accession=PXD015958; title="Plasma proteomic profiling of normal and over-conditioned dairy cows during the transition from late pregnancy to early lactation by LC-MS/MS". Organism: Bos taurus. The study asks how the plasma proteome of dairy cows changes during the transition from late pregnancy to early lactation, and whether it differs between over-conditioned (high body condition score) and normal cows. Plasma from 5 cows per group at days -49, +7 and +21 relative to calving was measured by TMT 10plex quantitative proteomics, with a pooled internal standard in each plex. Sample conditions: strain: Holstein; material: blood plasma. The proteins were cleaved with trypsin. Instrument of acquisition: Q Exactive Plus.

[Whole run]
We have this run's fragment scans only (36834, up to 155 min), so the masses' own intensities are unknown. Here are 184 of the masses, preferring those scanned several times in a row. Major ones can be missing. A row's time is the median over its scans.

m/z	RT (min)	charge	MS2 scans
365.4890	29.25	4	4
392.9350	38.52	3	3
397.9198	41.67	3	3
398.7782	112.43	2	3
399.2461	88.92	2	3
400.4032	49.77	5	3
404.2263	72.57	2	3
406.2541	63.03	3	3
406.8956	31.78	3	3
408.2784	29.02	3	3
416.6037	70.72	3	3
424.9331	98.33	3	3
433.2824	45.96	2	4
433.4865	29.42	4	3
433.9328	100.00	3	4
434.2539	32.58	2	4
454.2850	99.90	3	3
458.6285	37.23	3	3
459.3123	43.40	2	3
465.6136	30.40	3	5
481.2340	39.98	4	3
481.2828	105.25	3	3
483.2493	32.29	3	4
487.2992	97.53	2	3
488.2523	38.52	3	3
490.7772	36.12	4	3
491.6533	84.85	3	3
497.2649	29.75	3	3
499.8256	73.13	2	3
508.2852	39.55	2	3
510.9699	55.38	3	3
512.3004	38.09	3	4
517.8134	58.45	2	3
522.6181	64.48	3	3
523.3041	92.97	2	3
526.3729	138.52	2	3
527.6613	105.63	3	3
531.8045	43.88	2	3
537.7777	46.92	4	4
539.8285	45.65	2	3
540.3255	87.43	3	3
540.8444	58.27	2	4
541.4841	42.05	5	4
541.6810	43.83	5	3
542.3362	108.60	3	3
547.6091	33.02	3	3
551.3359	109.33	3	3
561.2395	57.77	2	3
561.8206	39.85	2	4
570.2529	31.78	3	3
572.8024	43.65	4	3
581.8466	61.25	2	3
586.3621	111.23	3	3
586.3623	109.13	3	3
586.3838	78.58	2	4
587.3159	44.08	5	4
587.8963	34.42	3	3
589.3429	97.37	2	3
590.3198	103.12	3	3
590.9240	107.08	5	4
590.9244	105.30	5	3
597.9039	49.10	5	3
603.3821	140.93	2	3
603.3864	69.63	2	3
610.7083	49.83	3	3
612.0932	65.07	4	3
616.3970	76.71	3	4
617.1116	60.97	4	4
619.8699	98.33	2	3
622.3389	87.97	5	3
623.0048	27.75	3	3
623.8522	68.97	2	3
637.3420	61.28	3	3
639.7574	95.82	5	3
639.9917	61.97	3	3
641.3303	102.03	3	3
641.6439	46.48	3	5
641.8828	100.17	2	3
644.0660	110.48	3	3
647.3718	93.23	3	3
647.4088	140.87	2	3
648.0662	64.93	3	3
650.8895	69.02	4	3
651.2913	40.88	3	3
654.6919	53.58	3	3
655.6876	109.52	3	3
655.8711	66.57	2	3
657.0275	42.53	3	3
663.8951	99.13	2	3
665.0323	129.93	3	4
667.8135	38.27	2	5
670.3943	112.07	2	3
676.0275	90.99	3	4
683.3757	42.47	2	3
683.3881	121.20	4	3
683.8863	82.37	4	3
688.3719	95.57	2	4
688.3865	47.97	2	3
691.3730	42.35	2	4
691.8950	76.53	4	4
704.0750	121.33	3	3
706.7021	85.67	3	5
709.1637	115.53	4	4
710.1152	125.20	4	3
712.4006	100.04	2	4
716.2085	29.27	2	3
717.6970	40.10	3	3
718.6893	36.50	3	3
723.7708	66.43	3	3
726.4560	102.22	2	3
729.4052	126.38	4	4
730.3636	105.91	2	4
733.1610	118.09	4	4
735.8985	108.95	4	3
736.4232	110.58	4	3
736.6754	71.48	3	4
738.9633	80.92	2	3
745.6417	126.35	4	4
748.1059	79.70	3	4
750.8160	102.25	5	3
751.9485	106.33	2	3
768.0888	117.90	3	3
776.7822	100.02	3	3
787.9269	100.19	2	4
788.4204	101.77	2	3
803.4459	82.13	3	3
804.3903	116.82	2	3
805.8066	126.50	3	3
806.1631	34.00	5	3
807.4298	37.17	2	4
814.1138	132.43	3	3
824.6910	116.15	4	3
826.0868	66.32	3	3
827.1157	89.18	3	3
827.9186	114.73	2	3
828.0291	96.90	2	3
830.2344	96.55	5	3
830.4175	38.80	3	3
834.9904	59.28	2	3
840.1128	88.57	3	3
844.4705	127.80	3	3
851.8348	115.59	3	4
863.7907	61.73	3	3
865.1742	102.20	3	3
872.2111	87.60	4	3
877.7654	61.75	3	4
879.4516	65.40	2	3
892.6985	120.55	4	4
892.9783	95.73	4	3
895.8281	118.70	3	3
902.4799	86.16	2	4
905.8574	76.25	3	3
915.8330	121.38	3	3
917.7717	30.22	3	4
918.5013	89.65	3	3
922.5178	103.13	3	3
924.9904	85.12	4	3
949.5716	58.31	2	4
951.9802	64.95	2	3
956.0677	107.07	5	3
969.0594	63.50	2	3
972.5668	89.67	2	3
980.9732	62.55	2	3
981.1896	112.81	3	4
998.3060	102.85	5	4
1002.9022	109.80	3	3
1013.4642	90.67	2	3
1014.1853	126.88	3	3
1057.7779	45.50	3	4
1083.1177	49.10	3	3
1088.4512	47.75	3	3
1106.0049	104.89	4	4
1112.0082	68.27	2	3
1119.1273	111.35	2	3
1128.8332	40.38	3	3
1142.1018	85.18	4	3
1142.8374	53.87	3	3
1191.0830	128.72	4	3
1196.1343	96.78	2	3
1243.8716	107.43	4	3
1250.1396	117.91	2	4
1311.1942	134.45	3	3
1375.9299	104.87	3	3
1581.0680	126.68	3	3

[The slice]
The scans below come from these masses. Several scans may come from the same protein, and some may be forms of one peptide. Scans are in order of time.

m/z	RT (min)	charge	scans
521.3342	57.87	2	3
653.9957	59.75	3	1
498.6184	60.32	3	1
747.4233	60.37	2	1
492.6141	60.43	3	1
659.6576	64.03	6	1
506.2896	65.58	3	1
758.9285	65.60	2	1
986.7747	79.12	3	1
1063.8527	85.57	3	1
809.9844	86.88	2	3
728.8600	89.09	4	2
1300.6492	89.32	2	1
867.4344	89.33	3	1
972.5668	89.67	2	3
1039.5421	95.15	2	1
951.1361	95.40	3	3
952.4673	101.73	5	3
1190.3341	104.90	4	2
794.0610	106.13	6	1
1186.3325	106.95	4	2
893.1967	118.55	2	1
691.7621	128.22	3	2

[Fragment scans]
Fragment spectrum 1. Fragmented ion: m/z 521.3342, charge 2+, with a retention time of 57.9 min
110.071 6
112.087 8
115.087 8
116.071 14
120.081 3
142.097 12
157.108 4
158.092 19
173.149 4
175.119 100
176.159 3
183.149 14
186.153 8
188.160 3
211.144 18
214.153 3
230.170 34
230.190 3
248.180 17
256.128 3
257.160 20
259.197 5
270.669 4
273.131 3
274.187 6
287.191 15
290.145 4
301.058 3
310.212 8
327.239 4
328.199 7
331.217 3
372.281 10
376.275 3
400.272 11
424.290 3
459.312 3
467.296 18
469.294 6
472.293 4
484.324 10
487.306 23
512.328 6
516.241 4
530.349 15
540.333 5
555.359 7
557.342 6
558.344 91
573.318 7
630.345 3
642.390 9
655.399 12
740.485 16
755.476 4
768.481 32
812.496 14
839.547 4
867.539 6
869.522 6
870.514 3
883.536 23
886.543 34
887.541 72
What each peak is:
y1 +R: 175.119
y2 +V: 274.187
y4 +PI: 484.324
y5 +A: 555.359
y6 +S: 642.390
y7 +L: 755.476
b1 +(+229.16)-G: 287.191
b2 +L: 400.272
b3 +S: 487.306
b4 +A: 558.344
b5 +P: 655.399
b6 +I: 768.481
y1-H2O: 157.108
y1-NH3: 158.092
y2-NH3: 257.160
y4-NH3: 467.296
b3-H2O: 469.294
b4-H2O: 540.333
a1: 259.197
a2: 372.281
a3: 459.312
a4: 530.349
a6: 740.485
p-H2O 2+: 512.328
PI-CO internal: 183.149
PI internal: 211.144
SAP internal: 256.128
PIV internal: 310.212
imm. R-NH3: 112.087
tag ion: 230.170
Putative peptide: (+229.16)-GLSAPIVR
Estimated confidence: very high, 99%
Could also be: none in contention

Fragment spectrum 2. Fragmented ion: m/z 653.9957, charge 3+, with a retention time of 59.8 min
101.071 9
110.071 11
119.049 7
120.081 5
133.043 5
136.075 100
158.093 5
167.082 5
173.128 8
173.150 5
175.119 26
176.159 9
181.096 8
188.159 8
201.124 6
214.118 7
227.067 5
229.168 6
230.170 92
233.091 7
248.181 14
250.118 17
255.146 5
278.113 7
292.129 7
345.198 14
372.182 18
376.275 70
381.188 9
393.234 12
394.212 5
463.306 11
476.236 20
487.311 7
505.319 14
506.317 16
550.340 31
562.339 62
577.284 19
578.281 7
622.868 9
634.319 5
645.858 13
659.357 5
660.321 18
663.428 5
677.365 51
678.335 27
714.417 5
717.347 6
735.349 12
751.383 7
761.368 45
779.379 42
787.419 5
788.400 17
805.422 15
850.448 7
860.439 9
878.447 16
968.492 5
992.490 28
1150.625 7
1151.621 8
What each peak is:
y1 +K(+229.16): 376.275
y2 +E: 505.319
y3 +G: 562.339
y4 +D: 677.365
y5 +Q: 805.422
y6 +Y: 968.492
b1 +(+229.16)-D: 345.198
b2 +M: 476.236
b3 +T: 577.284
b4 +T: 678.335
b5 +T: 779.379
b6 +V: 878.447
b7 +N: 992.490
y2-H2O: 487.311
y4-H2O: 659.357
y5-H2O: 787.419
y5-NH3: 788.400
y5-H2O 2+: 394.212
b4-H2O: 660.321
b5-H2O: 761.368
b6-H2O: 860.439
a5: 751.383
a6: 850.448
TV-CO internal: 173.128
TV internal: 201.124
VN internal: 214.118
NY-CO internal: 250.118
NY internal: 278.113
YQ internal: 292.129
imm. Q: 101.071
imm. Y: 136.075
tag ion: 230.170
Putative peptide: (+229.16)-DMTTTVNYQDGEK(+229.16)
Estimated confidence: very high, 99%
Could also be: none in contention

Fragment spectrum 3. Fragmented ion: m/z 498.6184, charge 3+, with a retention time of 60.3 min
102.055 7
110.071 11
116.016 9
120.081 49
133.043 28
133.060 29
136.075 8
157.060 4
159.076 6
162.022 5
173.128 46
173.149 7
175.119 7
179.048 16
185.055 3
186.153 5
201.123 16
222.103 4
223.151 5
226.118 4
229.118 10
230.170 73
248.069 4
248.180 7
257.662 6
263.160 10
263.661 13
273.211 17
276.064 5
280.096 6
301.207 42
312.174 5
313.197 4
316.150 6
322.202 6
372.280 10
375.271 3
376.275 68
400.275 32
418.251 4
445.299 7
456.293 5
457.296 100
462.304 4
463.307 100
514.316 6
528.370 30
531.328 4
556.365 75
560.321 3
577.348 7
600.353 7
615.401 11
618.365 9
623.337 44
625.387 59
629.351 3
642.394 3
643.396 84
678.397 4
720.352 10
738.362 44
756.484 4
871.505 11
What each peak is:
y1 +K(+229.16): 376.275
y2 +S: 463.307
y3 +C(+57.02): 623.337
y3 2+: 312.174
y4 +D: 738.362
b1 +(+229.16)-A: 301.207
b2 +V: 400.275
b3 +G: 457.296
b4 +V: 556.365
b5 +S: 643.396
b6 +I: 756.484
b7 +D: 871.505
y2-H2O: 445.299
y2-H2O 2+: 223.151
y4-H2O: 720.352
b5-H2O: 625.387
a1: 273.211
a2: 372.280
a4: 528.370
a5: 615.401
SI-CO internal: 173.128
SI internal: 201.123
ID internal: 229.118
C(+57.02)S internal: 248.069
DC(+57.02) internal: 276.064
SID internal: 316.150
imm. C(cam): 133.043
tag ion: 230.170
Putative peptide: (+229.16)-AVGVSIDC(+57.02)SK(+229.16)
Estimated confidence: very high, 99%
Could also be: none in contention

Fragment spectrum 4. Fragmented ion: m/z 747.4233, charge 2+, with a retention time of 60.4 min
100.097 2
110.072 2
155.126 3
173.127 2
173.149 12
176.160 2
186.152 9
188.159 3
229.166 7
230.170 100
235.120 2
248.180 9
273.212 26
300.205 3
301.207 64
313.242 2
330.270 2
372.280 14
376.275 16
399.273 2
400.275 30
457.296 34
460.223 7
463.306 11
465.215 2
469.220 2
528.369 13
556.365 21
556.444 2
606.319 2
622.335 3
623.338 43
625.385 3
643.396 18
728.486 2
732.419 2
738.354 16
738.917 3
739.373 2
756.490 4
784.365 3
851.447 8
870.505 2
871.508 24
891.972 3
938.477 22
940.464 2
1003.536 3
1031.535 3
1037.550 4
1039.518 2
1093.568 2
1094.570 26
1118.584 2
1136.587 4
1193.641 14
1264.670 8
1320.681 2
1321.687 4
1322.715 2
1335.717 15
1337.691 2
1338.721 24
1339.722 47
The same neutral mass as scan 3, in a different charge state and at about the same time. Shared peaks include scan 3's b2, b3, b4, b5, b7, y1, y2 and y3.
What each peak is:
y1 +K(+229.16): 376.275
y2 +S: 463.306
y3 +C(+57.02): 623.338
y5 +ID: 851.447
y6 +S: 938.477
y7 +V: 1037.550
y8 +G: 1094.570
y9 +V: 1193.641
b1 +(+229.16)-A: 301.207
b2 +V: 400.275
b3 +G: 457.296
b4 +V: 556.365
b5 +S: 643.396
b7 +ID: 871.508
b8 +C(+57.02): 1031.535
b5-H2O: 625.385
a1: 273.212
a2: 372.280
a4: 528.369
a8: 1003.536
tag ion: 230.170
Putative peptide: (+229.16)-AVGVSIDC(+57.02)SK(+229.16)
Estimated confidence: very high, 99%
Could also be: none in contention

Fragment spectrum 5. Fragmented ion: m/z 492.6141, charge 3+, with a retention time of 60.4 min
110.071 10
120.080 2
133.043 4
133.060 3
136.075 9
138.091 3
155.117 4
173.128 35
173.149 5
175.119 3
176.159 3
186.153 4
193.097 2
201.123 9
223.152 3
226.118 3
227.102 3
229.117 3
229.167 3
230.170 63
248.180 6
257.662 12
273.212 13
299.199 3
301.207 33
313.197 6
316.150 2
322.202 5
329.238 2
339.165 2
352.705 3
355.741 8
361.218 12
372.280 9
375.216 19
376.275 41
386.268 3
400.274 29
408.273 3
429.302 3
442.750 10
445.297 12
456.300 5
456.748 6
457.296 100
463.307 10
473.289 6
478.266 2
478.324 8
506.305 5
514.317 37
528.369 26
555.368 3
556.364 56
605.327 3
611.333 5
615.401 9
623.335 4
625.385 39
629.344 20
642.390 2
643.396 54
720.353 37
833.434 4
What each peak is: none
Putative peptide: unassigned

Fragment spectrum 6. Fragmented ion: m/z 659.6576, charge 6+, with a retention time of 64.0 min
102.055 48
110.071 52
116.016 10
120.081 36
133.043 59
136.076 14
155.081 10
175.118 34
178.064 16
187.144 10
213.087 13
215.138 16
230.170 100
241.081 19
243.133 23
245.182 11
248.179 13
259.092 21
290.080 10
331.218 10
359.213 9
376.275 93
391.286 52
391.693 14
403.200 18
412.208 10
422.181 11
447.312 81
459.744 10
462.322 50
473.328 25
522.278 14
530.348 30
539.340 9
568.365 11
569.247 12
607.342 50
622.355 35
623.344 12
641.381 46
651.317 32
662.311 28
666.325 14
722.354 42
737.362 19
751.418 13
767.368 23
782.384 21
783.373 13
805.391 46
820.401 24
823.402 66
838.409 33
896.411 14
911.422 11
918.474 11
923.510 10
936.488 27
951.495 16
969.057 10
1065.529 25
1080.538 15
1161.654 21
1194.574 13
What each peak is:
y1 +R: 175.118
y3 +SC(+57.02): 422.181
y4 +F: 569.247
b1 +(+229.16)-T: 331.218
b4 +C(+57.02)GN: 662.311
imm. E: 102.055
imm. H: 110.071
imm. F: 120.081
imm. C(cam): 133.043
imm. Y: 136.076
tag ion: 230.170
Putative peptide: (+229.16)-TC(+57.02)GNIPDLDHGDVK(+229.16)PSVPPYHHGDSVEFSC(+57.02)R selected as M+2
Estimated confidence: low, 50%
Could also be: none of these (low, 50%)

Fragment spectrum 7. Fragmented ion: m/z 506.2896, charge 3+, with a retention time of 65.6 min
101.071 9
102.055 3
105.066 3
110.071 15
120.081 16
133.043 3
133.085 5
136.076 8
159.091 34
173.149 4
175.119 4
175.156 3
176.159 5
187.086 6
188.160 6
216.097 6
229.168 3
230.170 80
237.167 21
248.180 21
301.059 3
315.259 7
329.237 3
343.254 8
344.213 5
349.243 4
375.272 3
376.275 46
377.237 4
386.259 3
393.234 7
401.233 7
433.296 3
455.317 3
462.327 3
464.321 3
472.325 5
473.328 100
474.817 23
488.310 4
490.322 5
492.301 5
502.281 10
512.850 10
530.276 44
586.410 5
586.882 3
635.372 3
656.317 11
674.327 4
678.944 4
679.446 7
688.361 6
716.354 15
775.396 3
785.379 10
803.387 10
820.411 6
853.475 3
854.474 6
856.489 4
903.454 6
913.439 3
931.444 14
What each peak is:
y1 +K(+229.16): 376.275
y2 +P: 473.328
y2 2+: 237.167
y3 +L: 586.410
b1 +(+229.16)-N: 344.213
b2 +G: 401.233
b3 +E: 530.276
b4 +W: 716.354
b5 +S: 803.387
b6 +Q: 931.444
y2-H2O: 455.317
b5-H2O: 785.379
b6-H2O: 913.439
a3: 502.281
a4: 688.361
a5: 775.396
a6: 903.454
SQ internal: 216.097
imm. Q: 101.071
imm. E: 102.055
imm. W: 159.091
tag ion: 230.170
Putative peptide: (+229.16)-NGEWSQLPK(+229.16)
Estimated confidence: very high, 99%
Could also be: none in contention

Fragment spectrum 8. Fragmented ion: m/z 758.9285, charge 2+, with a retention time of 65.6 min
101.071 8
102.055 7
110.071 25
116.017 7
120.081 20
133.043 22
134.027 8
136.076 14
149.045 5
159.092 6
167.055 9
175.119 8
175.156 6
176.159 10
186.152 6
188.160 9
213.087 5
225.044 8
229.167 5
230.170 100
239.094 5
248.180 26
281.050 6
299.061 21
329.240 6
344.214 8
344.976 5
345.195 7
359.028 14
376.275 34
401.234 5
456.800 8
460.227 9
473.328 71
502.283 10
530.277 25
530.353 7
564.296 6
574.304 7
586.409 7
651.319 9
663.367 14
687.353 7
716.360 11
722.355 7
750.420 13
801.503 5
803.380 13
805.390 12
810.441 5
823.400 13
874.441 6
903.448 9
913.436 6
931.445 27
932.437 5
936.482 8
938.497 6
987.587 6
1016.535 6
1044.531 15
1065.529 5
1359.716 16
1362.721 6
The same neutral mass as scan 7, at another charge and at about the same time. Shared peaks include that scan's b1, b2, b3, b4, b6, y1, y2 and y3.
What each peak is:
y1 +K(+229.16): 376.275
y2 +P: 473.328
y3 +L: 586.409
y5 +SQ: 801.503
y6 +W: 987.587
b1 +(+229.16)-N: 344.214
b2 +G: 401.234
b3 +E: 530.277
b4 +W: 716.360
b6 +SQ: 931.445
b7 +L: 1044.531
b6-H2O: 913.436
a3: 502.283
a6: 903.448
a7: 1016.535
p-NH3 2+: 750.420
imm. Q: 101.071
imm. E: 102.055
imm. W: 159.092
tag ion: 230.170
Putative peptide: (+229.16)-NGEWSQLPK(+229.16)
Estimated confidence: very high, 99%
Could also be: none in contention

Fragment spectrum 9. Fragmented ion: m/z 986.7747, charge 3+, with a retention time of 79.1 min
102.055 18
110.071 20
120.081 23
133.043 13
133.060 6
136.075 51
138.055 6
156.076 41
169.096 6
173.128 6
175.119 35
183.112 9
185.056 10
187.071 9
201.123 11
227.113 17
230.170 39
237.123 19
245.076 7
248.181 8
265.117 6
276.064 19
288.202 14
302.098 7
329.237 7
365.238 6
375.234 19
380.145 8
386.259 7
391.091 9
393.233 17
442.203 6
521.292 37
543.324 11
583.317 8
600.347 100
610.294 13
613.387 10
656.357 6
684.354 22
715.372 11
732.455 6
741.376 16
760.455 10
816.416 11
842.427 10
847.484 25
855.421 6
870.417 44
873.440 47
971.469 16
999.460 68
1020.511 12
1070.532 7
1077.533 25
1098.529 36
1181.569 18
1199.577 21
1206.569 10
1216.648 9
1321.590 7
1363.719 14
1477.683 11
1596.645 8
What each peak is:
y1 +R: 175.119
y2 +I: 288.202
y3 +S: 375.234
y5 +PA: 543.324
y6 +G: 600.347
y7 +D: 715.372
y8 +T: 816.416
y9 +G: 873.440
y10 +F: 1020.511
y11 +G: 1077.533
y12 +E: 1206.569
y13 +D: 1321.590
y15 +DC(+57.02): 1596.645
b1 +(+229.16)-Y: 393.233
b2 +Q: 521.292
b3 +Y: 684.354
b4 +G: 741.376
b5 +E: 870.417
b6 +E: 999.460
b7 +V: 1098.529
b8 +T: 1199.577
y6-NH3: 583.317
b8-H2O: 1181.569
a1: 365.238
a3: 656.357
a5: 842.427
a6: 971.469
a7: 1070.532
PA internal: 169.096
VT-CO internal: 173.128
VT-H2O internal: 183.112
GE internal: 187.071
VT internal: 201.123
TY-CO internal: 237.123
DE internal: 245.076
TY internal: 265.117
DC(+57.02) internal: 276.064
DEG internal: 302.098
TYD internal: 380.145
DC(+57.02)D internal: 391.091
imm. E: 102.055
imm. F: 120.081
imm. C(cam): 133.043
imm. Y: 136.075
tag ion: 230.170
Putative peptide: (+229.16)-YQYGEEVTYDC(+57.02)DEGFGTDGPASIR
Estimated confidence: moderate, 75%
Could also be: (+229.16)-YQYGEEVTYNC(+57.02)DEGFGTDGPASIR selected as M+1 (very low, 15%)

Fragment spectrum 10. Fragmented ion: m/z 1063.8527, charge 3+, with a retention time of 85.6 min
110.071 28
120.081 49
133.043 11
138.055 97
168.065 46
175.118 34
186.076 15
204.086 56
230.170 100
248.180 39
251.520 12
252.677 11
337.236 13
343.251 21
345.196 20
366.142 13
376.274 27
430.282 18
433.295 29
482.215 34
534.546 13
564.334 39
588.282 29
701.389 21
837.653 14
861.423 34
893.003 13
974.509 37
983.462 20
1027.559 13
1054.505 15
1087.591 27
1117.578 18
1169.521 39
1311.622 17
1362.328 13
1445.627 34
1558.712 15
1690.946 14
What each peak is:
y1 +K(+229.16): 376.274
y2 +G: 433.295
y3 +M: 564.334
y4 +H: 701.389
y5 +C(+57.02): 861.423
y6 +I: 974.509
y7 +I: 1087.591
b1 +(+229.16)-L: 343.251
b2 +S: 430.282
b6: 983.462
b8 +EG: 1169.521
b10 +FE: 1445.627
b11 +I: 1558.712
imm. H: 110.071
imm. F: 120.081
imm. C(cam): 133.043
tag ion: 230.170
Putative peptide: (+229.16)-LSYTC(+57.02)EEGFEISENNVIIC(+57.02)HMGK(+229.16) selected as M+1
Estimated confidence: high, 85%
Could also be: (+229.16)-LSYTC(+57.02)EEGFEISEN(+0.98)NVIIC(+57.02)HMGK(+229.16) (very low, 10%); (+229.16)-LSYTC(+57.02)EEGFEISENN(+0.98)VIIC(+57.02)HMGK(+229.16) (very low, 5%)

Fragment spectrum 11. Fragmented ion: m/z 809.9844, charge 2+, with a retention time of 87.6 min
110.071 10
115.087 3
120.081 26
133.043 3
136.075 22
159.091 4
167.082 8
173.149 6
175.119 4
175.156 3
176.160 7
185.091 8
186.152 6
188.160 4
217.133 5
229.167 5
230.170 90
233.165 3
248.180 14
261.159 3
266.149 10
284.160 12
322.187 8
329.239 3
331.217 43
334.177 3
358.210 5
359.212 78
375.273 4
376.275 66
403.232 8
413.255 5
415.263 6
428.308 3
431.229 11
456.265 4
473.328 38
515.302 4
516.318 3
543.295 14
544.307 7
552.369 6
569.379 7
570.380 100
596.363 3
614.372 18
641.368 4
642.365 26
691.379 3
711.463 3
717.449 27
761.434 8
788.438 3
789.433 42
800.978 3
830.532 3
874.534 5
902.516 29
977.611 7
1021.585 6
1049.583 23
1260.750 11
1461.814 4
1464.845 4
What each peak is:
y1 +K(+229.16): 376.275
y2 +P: 473.328
y3 +P: 570.380
y4 +F: 717.449
y5 +I: 830.532
y9: 1260.750
b1 +(+229.16)-E: 359.212
b2 +P: 456.265
b3 +S: 543.295
b4 +V: 642.365
b5 +F: 789.433
b6 +I: 902.516
b7 +F: 1049.583
y3-H2O: 552.369
a1: 331.217
a3: 515.302
a4: 614.372
a5: 761.434
a7: 1021.585
p-H2O 2+: 800.978
PS-H2O internal: 167.082
PS internal: 185.091
FI-CO internal: 233.165
FI internal: 261.159
PSV-H2O internal: 266.149
PSV internal: 284.160
SVF internal: 334.177
IFP internal: 358.210
PSVF internal: 431.229
PSVFIF internal: 691.379
imm. F: 120.081
tag ion: 230.170
Putative peptide: (+229.16)-EPSVFIFPPK(+229.16)
Estimated confidence: very high, 99%
Could also be: none in contention

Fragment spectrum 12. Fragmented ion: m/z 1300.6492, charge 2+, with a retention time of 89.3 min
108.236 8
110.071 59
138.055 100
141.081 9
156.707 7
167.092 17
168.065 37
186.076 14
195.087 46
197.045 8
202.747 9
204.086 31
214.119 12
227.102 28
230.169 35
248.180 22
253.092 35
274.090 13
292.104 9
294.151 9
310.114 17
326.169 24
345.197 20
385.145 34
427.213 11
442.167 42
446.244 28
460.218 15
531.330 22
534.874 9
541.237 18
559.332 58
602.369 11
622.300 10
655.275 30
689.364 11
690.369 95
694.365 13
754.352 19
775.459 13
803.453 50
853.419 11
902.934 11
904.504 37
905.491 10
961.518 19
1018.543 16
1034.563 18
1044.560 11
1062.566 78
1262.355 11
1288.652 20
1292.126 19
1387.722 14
What each peak is:
y3 +HDN: 385.145
y4 +G: 442.167
y5 +V: 541.237
y6 +N: 655.275
y7 +V: 754.352
y8 +V: 853.419
b1 +(+229.16)-D: 345.197
b2 +T: 446.244
b3 +L: 559.332
b4 +M: 690.369
b5 +I: 803.453
b6 +T: 904.504
b7 +G: 961.518
b8 +T: 1062.566
b10 +PE: 1288.652
b11 +V: 1387.722
b8-H2O: 1044.560
a3: 531.330
a5: 775.459
p-NH3 2+: 1292.126
GH-CO internal: 167.092
GH internal: 195.087
VN internal: 214.119
PE internal: 227.102
HD internal: 253.092
GHD internal: 310.114
PEV internal: 326.169
VTC(+57.02)V internal: 460.218
imm. H: 110.071
tag ion: 230.169
Putative peptide: (+229.16)-DTLMITGTPEVTC(+57.02)VVVNVGHDN
Estimated confidence: very high, 99%
Could also be: none in contention

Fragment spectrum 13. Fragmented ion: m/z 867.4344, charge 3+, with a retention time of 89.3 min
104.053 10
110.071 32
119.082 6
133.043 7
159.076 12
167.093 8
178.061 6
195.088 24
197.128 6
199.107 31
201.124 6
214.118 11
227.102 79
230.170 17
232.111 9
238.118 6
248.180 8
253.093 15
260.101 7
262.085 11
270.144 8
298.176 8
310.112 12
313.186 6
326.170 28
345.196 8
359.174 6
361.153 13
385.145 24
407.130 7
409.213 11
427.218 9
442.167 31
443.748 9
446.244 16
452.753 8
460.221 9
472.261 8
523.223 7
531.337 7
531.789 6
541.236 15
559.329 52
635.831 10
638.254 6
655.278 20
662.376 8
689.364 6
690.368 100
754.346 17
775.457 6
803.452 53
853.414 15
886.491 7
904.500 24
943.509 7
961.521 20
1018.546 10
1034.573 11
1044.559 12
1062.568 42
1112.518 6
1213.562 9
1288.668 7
Same neutral mass as scan 12, in a different charge state and at about the same time. Recurring here: that scan's b8, b10, y3, y4, y5, y6, y7 and y8.
What each peak is:
y3 +HDN: 385.145
y4 +G: 442.167
y5 +V: 541.236
y6 +N: 655.278
y7 +V: 754.346
y8 +V: 853.414
y10 +C(+57.02)V: 1112.518
y11 +T: 1213.562
b1 +(+229.16)-D: 345.196
b2 +T: 446.244
b3 +L: 559.329
b4 +M: 690.368
b5 +I: 803.452
b6 +T: 904.500
b7 +G: 961.521
b8 +T: 1062.568
b10 +PE: 1288.668
y5-H2O: 523.223
y6-NH3: 638.254
b6-H2O: 886.491
b7-H2O: 943.509
b8-H2O: 1044.559
a3: 531.337
a4: 662.376
a5: 775.457
a8: 1034.573
TG internal: 159.076
GH-CO internal: 167.093
GH internal: 195.088
TP internal: 199.107
VT internal: 201.124
VN internal: 214.118
PE internal: 227.102
HD internal: 253.093
TC(+57.02) internal: 262.085
GHD internal: 310.112
VVN internal: 313.186
PEV internal: 326.170
C(+57.02)VV internal: 359.174
VTC(+57.02) internal: 361.153
TPEV internal: 427.218
VTC(+57.02)V internal: 460.221
imm. M: 104.053
imm. H: 110.071
imm. C(cam): 133.043
tag ion: 230.170
Putative peptide: (+229.16)-DTLMITGTPEVTC(+57.02)VVVNVGHDN
Estimated confidence: very high, 99%
Could also be: none in contention

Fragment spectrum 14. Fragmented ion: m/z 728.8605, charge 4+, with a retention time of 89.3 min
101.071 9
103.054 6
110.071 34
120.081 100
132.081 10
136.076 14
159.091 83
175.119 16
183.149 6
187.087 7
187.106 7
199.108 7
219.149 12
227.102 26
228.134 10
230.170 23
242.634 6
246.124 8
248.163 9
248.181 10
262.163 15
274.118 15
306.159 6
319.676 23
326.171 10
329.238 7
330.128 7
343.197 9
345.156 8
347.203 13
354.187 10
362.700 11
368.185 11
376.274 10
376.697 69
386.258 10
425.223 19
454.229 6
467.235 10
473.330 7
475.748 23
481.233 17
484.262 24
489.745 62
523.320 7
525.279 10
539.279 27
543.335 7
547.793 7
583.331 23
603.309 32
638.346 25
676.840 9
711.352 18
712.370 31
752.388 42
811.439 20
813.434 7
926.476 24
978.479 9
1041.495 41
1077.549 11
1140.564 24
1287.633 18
What each peak is:
y1 +R: 175.119
y3 +TA: 347.203
y4 +H: 484.262
y4 2+: 242.634
y5 +V: 583.331
y6 +E: 712.370
y7 +V: 811.439
y8 +D: 926.476
y9 +D: 1041.495
y10 +V: 1140.564
y11 +F: 1287.633
b1 +(+229.16)-V: 329.238
b2 +G: 386.258
b3 +H: 523.320
b3 2+: 262.163
b4 +D: 638.346
b4 2+: 319.676
b5 +N: 752.388
b5 2+: 376.697
b6 2+ +P: 425.223
b7 +E: 978.479
b7 2+: 489.745
b8 +V: 1077.549
b8 2+: 539.279
b9 2+ +Q: 603.309
b10 2+ +F: 676.840
y4-NH3: 467.235
b5-NH3 2+: 368.185
b7-NH3 2+: 481.233
b11-H2O 2+: 711.352
PE-CO internal: 199.108
PE internal: 227.102
VQ internal: 228.134
SW-CO internal: 246.124
SW internal: 274.118
PEV internal: 326.171
VDD internal: 330.128
PEVQ internal: 454.229
imm. Q: 101.071
imm. H: 110.071
imm. F: 120.081
imm. W: 159.091
tag ion: 230.170
Putative peptide: (+229.16)-VGHDNPEVQFSWFVDDVEVHTAR
Estimated confidence: very high, 99%
Could also be: none in contention

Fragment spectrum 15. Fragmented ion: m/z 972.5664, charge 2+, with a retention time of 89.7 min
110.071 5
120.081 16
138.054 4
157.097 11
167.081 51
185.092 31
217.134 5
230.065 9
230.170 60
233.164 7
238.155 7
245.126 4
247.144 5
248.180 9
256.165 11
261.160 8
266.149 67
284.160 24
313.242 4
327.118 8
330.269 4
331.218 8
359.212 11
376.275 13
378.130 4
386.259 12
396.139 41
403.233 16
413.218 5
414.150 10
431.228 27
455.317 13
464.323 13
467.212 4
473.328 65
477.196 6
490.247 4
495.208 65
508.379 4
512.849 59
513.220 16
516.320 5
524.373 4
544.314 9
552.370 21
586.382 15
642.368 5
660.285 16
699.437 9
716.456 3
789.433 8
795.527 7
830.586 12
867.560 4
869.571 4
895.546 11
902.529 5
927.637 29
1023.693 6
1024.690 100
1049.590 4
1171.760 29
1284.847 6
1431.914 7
What each peak is: none
Putative peptide: unknown

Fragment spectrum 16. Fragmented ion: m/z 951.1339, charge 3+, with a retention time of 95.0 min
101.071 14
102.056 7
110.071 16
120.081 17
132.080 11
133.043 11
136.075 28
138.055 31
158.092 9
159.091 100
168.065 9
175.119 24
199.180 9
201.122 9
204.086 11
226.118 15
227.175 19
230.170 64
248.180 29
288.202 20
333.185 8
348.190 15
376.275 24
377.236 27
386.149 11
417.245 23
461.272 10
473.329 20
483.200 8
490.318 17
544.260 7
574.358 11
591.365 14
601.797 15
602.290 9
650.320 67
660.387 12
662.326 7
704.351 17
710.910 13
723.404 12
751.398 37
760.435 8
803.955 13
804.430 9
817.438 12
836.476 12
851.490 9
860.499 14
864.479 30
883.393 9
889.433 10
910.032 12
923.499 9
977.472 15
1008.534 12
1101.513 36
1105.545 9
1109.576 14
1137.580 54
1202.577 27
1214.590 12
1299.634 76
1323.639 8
What each peak is:
y1 +R: 175.119
y2 +L: 288.202
y3 +E: 417.245
y6 +ATD: 704.351
y7 +I: 817.438
y8 +C(+57.02): 977.472
y9 +Q: 1105.545
y10 +P: 1202.577
y10 2+: 601.797
y11 +P: 1299.634
y11 2+: 650.320
b1 +(+229.16)-F: 377.236
b2 +I: 490.318
b3 +T: 591.365
b4 +C(+57.02): 751.398
b5 +I: 864.479
b7 +SG: 1008.534
b8 +E: 1137.580
b9 +W: 1323.639
y1-NH3: 158.092
y9-H2O 2+: 544.260
a4: 723.404
a8: 1109.576
IS internal: 201.122
QP internal: 226.118
PQC(+57.02) internal: 386.149
PPQC(+57.02) internal: 483.200
imm. Q: 101.071
imm. E: 102.056
imm. F: 120.081
imm. C(cam): 133.043
imm. W: 159.091
tag ion: 230.170
Putative peptide: (+229.16)-FITC(+57.02)ISGEWTQPPQC(+57.02)IATDELR
Estimated confidence: very high, 99%
Could also be: none in contention

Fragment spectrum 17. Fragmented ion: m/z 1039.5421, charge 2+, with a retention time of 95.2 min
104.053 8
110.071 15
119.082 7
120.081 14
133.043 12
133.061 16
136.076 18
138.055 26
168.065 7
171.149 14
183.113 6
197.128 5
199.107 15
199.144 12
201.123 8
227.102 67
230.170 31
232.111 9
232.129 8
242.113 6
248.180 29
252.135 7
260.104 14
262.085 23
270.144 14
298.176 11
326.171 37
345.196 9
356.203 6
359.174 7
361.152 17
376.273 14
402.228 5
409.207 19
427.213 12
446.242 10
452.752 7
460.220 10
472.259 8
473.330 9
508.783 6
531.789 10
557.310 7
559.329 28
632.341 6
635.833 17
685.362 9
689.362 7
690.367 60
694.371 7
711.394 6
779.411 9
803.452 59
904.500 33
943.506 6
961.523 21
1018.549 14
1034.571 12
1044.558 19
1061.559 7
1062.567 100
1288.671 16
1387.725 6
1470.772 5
Relative to scan 13, this peptide measures about 522.21 Da lighter. The peaks in common include that scan's b2, b3, b4, b5, b6, b7, b8 and b10. Moved by the same mass: scan 13's y6 to 133.061 (y1 here), y7 to 232.129 (y2 here).
What each peak is:
y1 +N: 133.061
y2 +V: 232.129
b1 +(+229.16)-D: 345.196
b2 +T: 446.242
b3 +L: 559.329
b4 +M: 690.367
b5 +I: 803.452
b6 +T: 904.500
b7 +G: 961.523
b8 +T: 1062.567
b10 +PE: 1288.671
b11 +V: 1387.725
b7-H2O: 943.506
b8-H2O: 1044.558
b12-H2O: 1470.772
a8: 1034.571
PEV internal: 326.171
C(+57.02)VV internal: 359.174
VTC(+57.02) internal: 361.152
VTC(+57.02)V internal: 460.220
imm. M: 104.053
imm. C(cam): 133.043
tag ion: 230.170
Putative peptide: (+229.16)-DTLMITGTPEVTC(+57.02)VVVN
Estimated confidence: very high, 99%
Could also be: none in contention

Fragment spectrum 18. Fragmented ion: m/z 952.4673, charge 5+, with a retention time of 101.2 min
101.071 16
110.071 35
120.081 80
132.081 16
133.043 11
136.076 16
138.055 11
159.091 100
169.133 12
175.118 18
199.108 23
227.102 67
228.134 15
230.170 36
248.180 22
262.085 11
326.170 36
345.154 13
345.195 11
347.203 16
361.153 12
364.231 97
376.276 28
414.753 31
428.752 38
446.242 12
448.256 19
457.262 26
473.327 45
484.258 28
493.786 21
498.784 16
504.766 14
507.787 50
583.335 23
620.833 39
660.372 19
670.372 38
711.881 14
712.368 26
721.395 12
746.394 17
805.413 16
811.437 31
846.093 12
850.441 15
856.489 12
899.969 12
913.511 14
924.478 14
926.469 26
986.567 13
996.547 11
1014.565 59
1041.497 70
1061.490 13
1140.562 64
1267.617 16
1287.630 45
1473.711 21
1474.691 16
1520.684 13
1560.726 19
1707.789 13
Relative to scan 14, this peptide measures about 1845.89 Da heavier. Shared peaks include scan 14's y4, y5, y6, y7, y8, y9, y10 and y11.
What each peak is:
y1 +R: 175.118
y3 +TA: 347.203
y4 +H: 484.258
y5 +V: 583.335
y6 +E: 712.368
y7 +V: 811.437
y8 +D: 926.469
y9 +D: 1041.497
y10 +V: 1140.562
y11 +F: 1287.630
y12 +W: 1473.711
y13 +S: 1560.726
y14 +F: 1707.789
b1 +(+229.16)-D: 345.195
b2 +T: 446.242
b7-CH4SO: 913.511
b8-CH4SO: 1014.565
PEV internal: 326.170
VTC(+57.02) internal: 361.153
imm. Q: 101.071
imm. H: 110.071
imm. F: 120.081
imm. C(cam): 133.043
imm. W: 159.091
tag ion: 230.170
Putative peptide: (+229.16)-DTLM(+15.99)ITGTPEVTC(+57.02)VVVNVGHDNPEVQFSWFVDDVEVHTAR
Estimated confidence: high, 90%
Could also be: none in contention

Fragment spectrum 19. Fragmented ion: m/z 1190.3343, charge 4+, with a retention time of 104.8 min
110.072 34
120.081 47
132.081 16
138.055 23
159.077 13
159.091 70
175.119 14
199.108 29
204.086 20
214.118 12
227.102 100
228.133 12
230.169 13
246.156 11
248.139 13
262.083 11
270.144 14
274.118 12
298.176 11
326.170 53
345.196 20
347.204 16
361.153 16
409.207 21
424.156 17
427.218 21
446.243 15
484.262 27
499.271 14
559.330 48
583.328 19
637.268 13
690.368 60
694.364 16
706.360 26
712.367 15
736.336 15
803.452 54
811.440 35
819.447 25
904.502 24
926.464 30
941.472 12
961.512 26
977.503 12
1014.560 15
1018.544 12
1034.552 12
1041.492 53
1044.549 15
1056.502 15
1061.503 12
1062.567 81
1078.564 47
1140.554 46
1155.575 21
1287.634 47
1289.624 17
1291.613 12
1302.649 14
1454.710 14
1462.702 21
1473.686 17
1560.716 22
The same neutral mass as scan 18, at another charge, but 4 min later. A modification may sit on another residue here, which would move the fragments between the two sites. Shared peaks include that scan's y6, y7, y8, y9, y10, y11, y12 and y13.
What each peak is:
y1 +R: 175.119
y2 +A: 246.156
y3 +T: 347.204
y4 +H: 484.262
y5 +V: 583.328
y6 +E: 712.367
y7 +V: 811.440
y8 +D: 926.464
y9 +D: 1041.492
y10 +V: 1140.554
y11 +F: 1287.634
y12 +W: 1473.686
y13 +S: 1560.716
b1 +(+229.16)-D: 345.196
b2 +T: 446.243
b3 +L: 559.330
b4 +M: 690.368
b5 +I: 803.452
b6 +T: 904.502
b7 +G: 961.512
b8 +T: 1062.567
y6-H2O: 694.364
b8-H2O: 1044.549
TG internal: 159.077
TP internal: 199.108
VN internal: 214.118
PE internal: 227.102
VQ internal: 228.133
TC(+57.02) internal: 262.083
SW internal: 274.118
PEV internal: 326.170
VTC(+57.02) internal: 361.153
TPEV internal: 427.218
imm. H: 110.072
imm. F: 120.081
imm. W: 159.091
tag ion: 230.169
Putative peptide: (+229.16)-DTLMITGTPEVTC(+57.02)VVVNVGH(+15.99)DNPEVQFSWFVDDVEVHTAR
Estimated confidence: low, 55%
Could also be: (+229.16)-DTLMITGTPEVTC(+57.02)VVVNVGHDNP(+15.99)EVQFSWFVDDVEVHTAR (very low, 15%); (+229.16)-DTLMITGTP(+15.99)EVTC(+57.02)VVVNVGHDNPEVQFSWFVDDVEVHTAR (very low, 15%); (+229.16)-DTLMITGTPEVTC(+57.02)VVVNVGHDNPEVQFSW(+15.99)FVDDVEVHTAR (very low, 15%)

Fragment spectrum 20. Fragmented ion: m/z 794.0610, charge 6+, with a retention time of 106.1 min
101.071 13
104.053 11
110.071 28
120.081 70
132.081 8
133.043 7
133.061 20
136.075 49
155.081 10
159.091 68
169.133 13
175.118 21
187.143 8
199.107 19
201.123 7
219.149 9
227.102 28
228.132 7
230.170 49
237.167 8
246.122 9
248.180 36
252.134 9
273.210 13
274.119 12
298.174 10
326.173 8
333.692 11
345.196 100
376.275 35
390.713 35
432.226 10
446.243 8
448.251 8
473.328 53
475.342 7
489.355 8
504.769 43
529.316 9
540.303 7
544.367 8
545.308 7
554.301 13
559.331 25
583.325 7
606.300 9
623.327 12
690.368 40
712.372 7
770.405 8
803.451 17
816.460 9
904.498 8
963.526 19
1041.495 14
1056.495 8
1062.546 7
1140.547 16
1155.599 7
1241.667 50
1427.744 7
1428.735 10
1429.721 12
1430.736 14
What each peak is:
y1 +R: 175.118
y5: 583.325
y6 +E: 712.372
y9 +DDV: 1041.495
b1 +(+229.16)-D: 345.196
b2 +T: 446.243
b3 +L: 559.331
b4 +M: 690.368
b5 +I: 803.451
b6 +T: 904.498
PEV internal: 326.173
imm. Q: 101.071
imm. M: 104.053
imm. H: 110.071
imm. F: 120.081
imm. C(cam): 133.043
imm. W: 159.091
tag ion: 230.170
Putative peptide: (+229.16)-DTLMITGTPEVTC(+57.02)VVVNVGH(+15.99)DNPEVQFSWFVDDVEVHTAR selected as M+1
Estimated confidence: very low, 30%
Could also be: (+229.16)-DTLMITGTPEVTC(+57.02)VVVNVGHDNPEVQFSW(+15.99)FVDDVEVHTAR selected as M+1 (very low, 20%); (+229.16)-DTLMITGTP(+15.99)EVTC(+57.02)VVVNVGHDNPEVQFSWFVDDVEVHTAR selected as M+1 (very low, 20%); (+229.16)-DTLMITGTPEVTC(+57.02)VVVNVGHDNP(+15.99)EVQFSWFVDDVEVHTAR selected as M+1 (very low, 15%)

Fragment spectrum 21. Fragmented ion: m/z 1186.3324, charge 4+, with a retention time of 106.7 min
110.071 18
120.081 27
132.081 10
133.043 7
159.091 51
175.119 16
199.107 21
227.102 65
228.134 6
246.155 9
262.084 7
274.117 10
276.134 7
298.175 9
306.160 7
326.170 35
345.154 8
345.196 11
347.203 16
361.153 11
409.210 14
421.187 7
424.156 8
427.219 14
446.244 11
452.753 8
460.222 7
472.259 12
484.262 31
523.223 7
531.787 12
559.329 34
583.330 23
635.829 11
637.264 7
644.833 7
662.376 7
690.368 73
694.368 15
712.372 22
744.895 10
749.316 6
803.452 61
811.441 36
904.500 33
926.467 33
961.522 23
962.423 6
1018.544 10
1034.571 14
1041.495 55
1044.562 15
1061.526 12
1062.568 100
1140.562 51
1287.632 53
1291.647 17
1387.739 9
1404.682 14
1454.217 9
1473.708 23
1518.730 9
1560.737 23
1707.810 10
Against scan 18, the neutral mass is about 16.00 Da lighter. Recurring here: scan 18's y7, y8, y9, y10, y11, y12, y13 and y14.
What each peak is:
y1 +R: 175.119
y2 +A: 246.155
y3 +T: 347.203
y4 +H: 484.262
y5 +V: 583.330
y6 +E: 712.372
y7 +V: 811.441
y8 +D: 926.467
y9 +D: 1041.495
y10 +V: 1140.562
y11 +F: 1287.632
y12 +W: 1473.708
y13 +S: 1560.737
y14 +F: 1707.810
b1 +(+229.16)-D: 345.196
b2 +T: 446.244
b3 +L: 559.329
b4 +M: 690.368
b5 +I: 803.452
b6 +T: 904.500
b7 +G: 961.522
b8 +T: 1062.568
b11 +PEV: 1387.739
b22 2+: 1291.647
b24 2+ +PE: 1404.682
b25 2+ +V: 1454.217
y6-H2O: 694.368
b8-H2O: 1044.562
a4: 662.376
a8: 1034.571
TP internal: 199.107
PE internal: 227.102
VQ internal: 228.134
TC(+57.02) internal: 262.084
SW internal: 274.117
QF internal: 276.134
PEV internal: 326.170
VTC(+57.02) internal: 361.153
FSW internal: 421.187
GHDN internal: 424.156
TPEV internal: 427.219
VTC(+57.02)V internal: 460.222
imm. H: 110.071
imm. F: 120.081
imm. C(cam): 133.043
imm. W: 159.091
Putative peptide: (+229.16)-DTLMITGTPEVTC(+57.02)VVVNVGHDNPEVQFSWFVDDVEVHTAR
Estimated confidence: very high, 99%
Could also be: none in contention

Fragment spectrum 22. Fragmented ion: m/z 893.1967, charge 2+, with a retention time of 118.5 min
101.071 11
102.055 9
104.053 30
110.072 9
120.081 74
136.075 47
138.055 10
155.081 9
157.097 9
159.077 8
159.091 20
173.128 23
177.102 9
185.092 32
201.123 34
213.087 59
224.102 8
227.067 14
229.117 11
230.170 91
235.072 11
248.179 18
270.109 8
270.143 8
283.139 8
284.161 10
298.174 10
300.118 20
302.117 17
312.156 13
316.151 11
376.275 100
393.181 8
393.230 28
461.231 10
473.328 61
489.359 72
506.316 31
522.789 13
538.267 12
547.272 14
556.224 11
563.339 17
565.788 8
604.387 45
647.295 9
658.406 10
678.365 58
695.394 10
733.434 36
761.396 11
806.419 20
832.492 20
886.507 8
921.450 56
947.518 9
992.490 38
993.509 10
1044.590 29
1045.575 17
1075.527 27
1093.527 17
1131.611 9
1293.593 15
What each peak is: none
Putative peptide: no confident match

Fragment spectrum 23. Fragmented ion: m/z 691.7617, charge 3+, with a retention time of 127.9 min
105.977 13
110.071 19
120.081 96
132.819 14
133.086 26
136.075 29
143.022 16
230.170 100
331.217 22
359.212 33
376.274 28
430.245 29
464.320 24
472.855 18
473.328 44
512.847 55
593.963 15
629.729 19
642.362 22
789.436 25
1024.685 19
Compared with scan 11, the neutral mass is about 454.31 Da heavier. The peaks in common include that scan's b1, b4, b5, y1 and y2. Moved by the same mass: scan 11's y3 to 1024.685 (y5 here).
What each peak is:
y1 +K(+229.16): 376.274
y2 +P: 473.328
y4 2+ +PK(+229.16): 464.320
y5 +P: 1024.685
y5 2+: 512.847
b1 +(+229.16)-E: 359.212
b4 +PSV: 642.362
b5 +F: 789.436
a1: 331.217
imm. F: 120.081
tag ion: 230.170
Putative peptide: (+229.16)-EPSVFIFPPK(+229.16)PK(+229.16)
Estimated confidence: very high, 99%
Could also be: none in contention

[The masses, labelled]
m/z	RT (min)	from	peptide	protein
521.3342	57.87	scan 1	(+229.16)-GLSAPIVR	Ig-like domain-containing protein (A0AAA9T0J6)
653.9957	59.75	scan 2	(+229.16)-DMTTTVNYQDGEK(+229.16)	CFH
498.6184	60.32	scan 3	(+229.16)-AVGVSIDC(+57.02)SK(+229.16)	Ig-like domain-containing protein (A0AAA9T0J6)
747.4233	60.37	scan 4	(+229.16)-AVGVSIDC(+57.02)SK(+229.16)	Ig-like domain-containing protein (A0AAA9T0J6)
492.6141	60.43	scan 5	no label	-
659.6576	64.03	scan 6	(+229.16)-TC(+57.02)GNIPDLDHGDVK(+229.16)PSVPPYHHGDSVEFSC(+57.02)R selected as M+2 (uncertain)	CFH, if the peptide is right
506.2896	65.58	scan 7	(+229.16)-NGEWSQLPK(+229.16)	CFH
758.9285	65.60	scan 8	(+229.16)-NGEWSQLPK(+229.16)	CFH
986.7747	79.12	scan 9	(+229.16)-YQYGEEVTYDC(+57.02)DEGFGTDGPASIR (uncertain)	CFH, if the peptide is right
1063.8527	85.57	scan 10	(+229.16)-LSYTC(+57.02)EEGFEISENNVIIC(+57.02)HMGK(+229.16) selected as M+1	CFH
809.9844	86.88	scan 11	(+229.16)-EPSVFIFPPK(+229.16)	Ig-like domain-containing protein (A0AAA9T0J6)
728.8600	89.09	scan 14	(+229.16)-VGHDNPEVQFSWFVDDVEVHTAR	Ig-like domain-containing protein (A0AAA9T0J6)
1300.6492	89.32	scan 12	(+229.16)-DTLMITGTPEVTC(+57.02)VVVNVGHDN	Ig-like domain-containing protein (A0AAA9T0J6)
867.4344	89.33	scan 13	(+229.16)-DTLMITGTPEVTC(+57.02)VVVNVGHDN	Ig-like domain-containing protein (A0AAA9T0J6)
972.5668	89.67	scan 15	no label	-
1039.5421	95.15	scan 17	(+229.16)-DTLMITGTPEVTC(+57.02)VVVN	Ig-like domain-containing protein (A0AAA9T0J6)
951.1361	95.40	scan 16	(+229.16)-FITC(+57.02)ISGEWTQPPQC(+57.02)IATDELR	CFH
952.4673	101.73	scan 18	(+229.16)-DTLM(+15.99)ITGTPEVTC(+57.02)VVVNVGHDNPEVQFSWFVDDVEVHTAR	Ig-like domain-containing protein (A0AAA9T0J6)
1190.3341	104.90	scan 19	(+229.16)-DTLMITGTPEVTC(+57.02)VVVNVGH(+15.99)DNPEVQFSWFVDDVEVHTAR (site uncertain)	Ig-like domain-containing protein (A0AAA9T0J6)
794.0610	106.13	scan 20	(+229.16)-DTLMITGTPEVTC(+57.02)VVVNVGH(+15.99)DNPEVQFSWFVDDVEVHTAR selected as M+1 (site uncertain)	Ig-like domain-containing protein (A0AAA9T0J6)
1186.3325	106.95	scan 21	(+229.16)-DTLMITGTPEVTC(+57.02)VVVNVGHDNPEVQFSWFVDDVEVHTAR	Ig-like domain-containing protein (A0AAA9T0J6)
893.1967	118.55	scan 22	no label	-
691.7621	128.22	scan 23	(+229.16)-EPSVFIFPPK(+229.16)PK(+229.16)	Ig-like domain-containing protein (A0AAA9T0J6)

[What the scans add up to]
- Scans 1, 3, 4, 11, 12, 13, 14, 17, 18, 19, 20, 21 and 23: 8 peptides of Ig-like domain-containing protein (A0AAA9T0J6). These scans cover residues 64-73, 82-133 and 172-179 of its 364 residues.
- Scans 2, 7, 8, 10 and 16: 4 peptides of Complement factor H (CFH, Q28085). These scans cover residues 729-750, 822-834, 905-927 and 1161-1169 of its 1236 residues. Scans 6 and 9 may belong here too.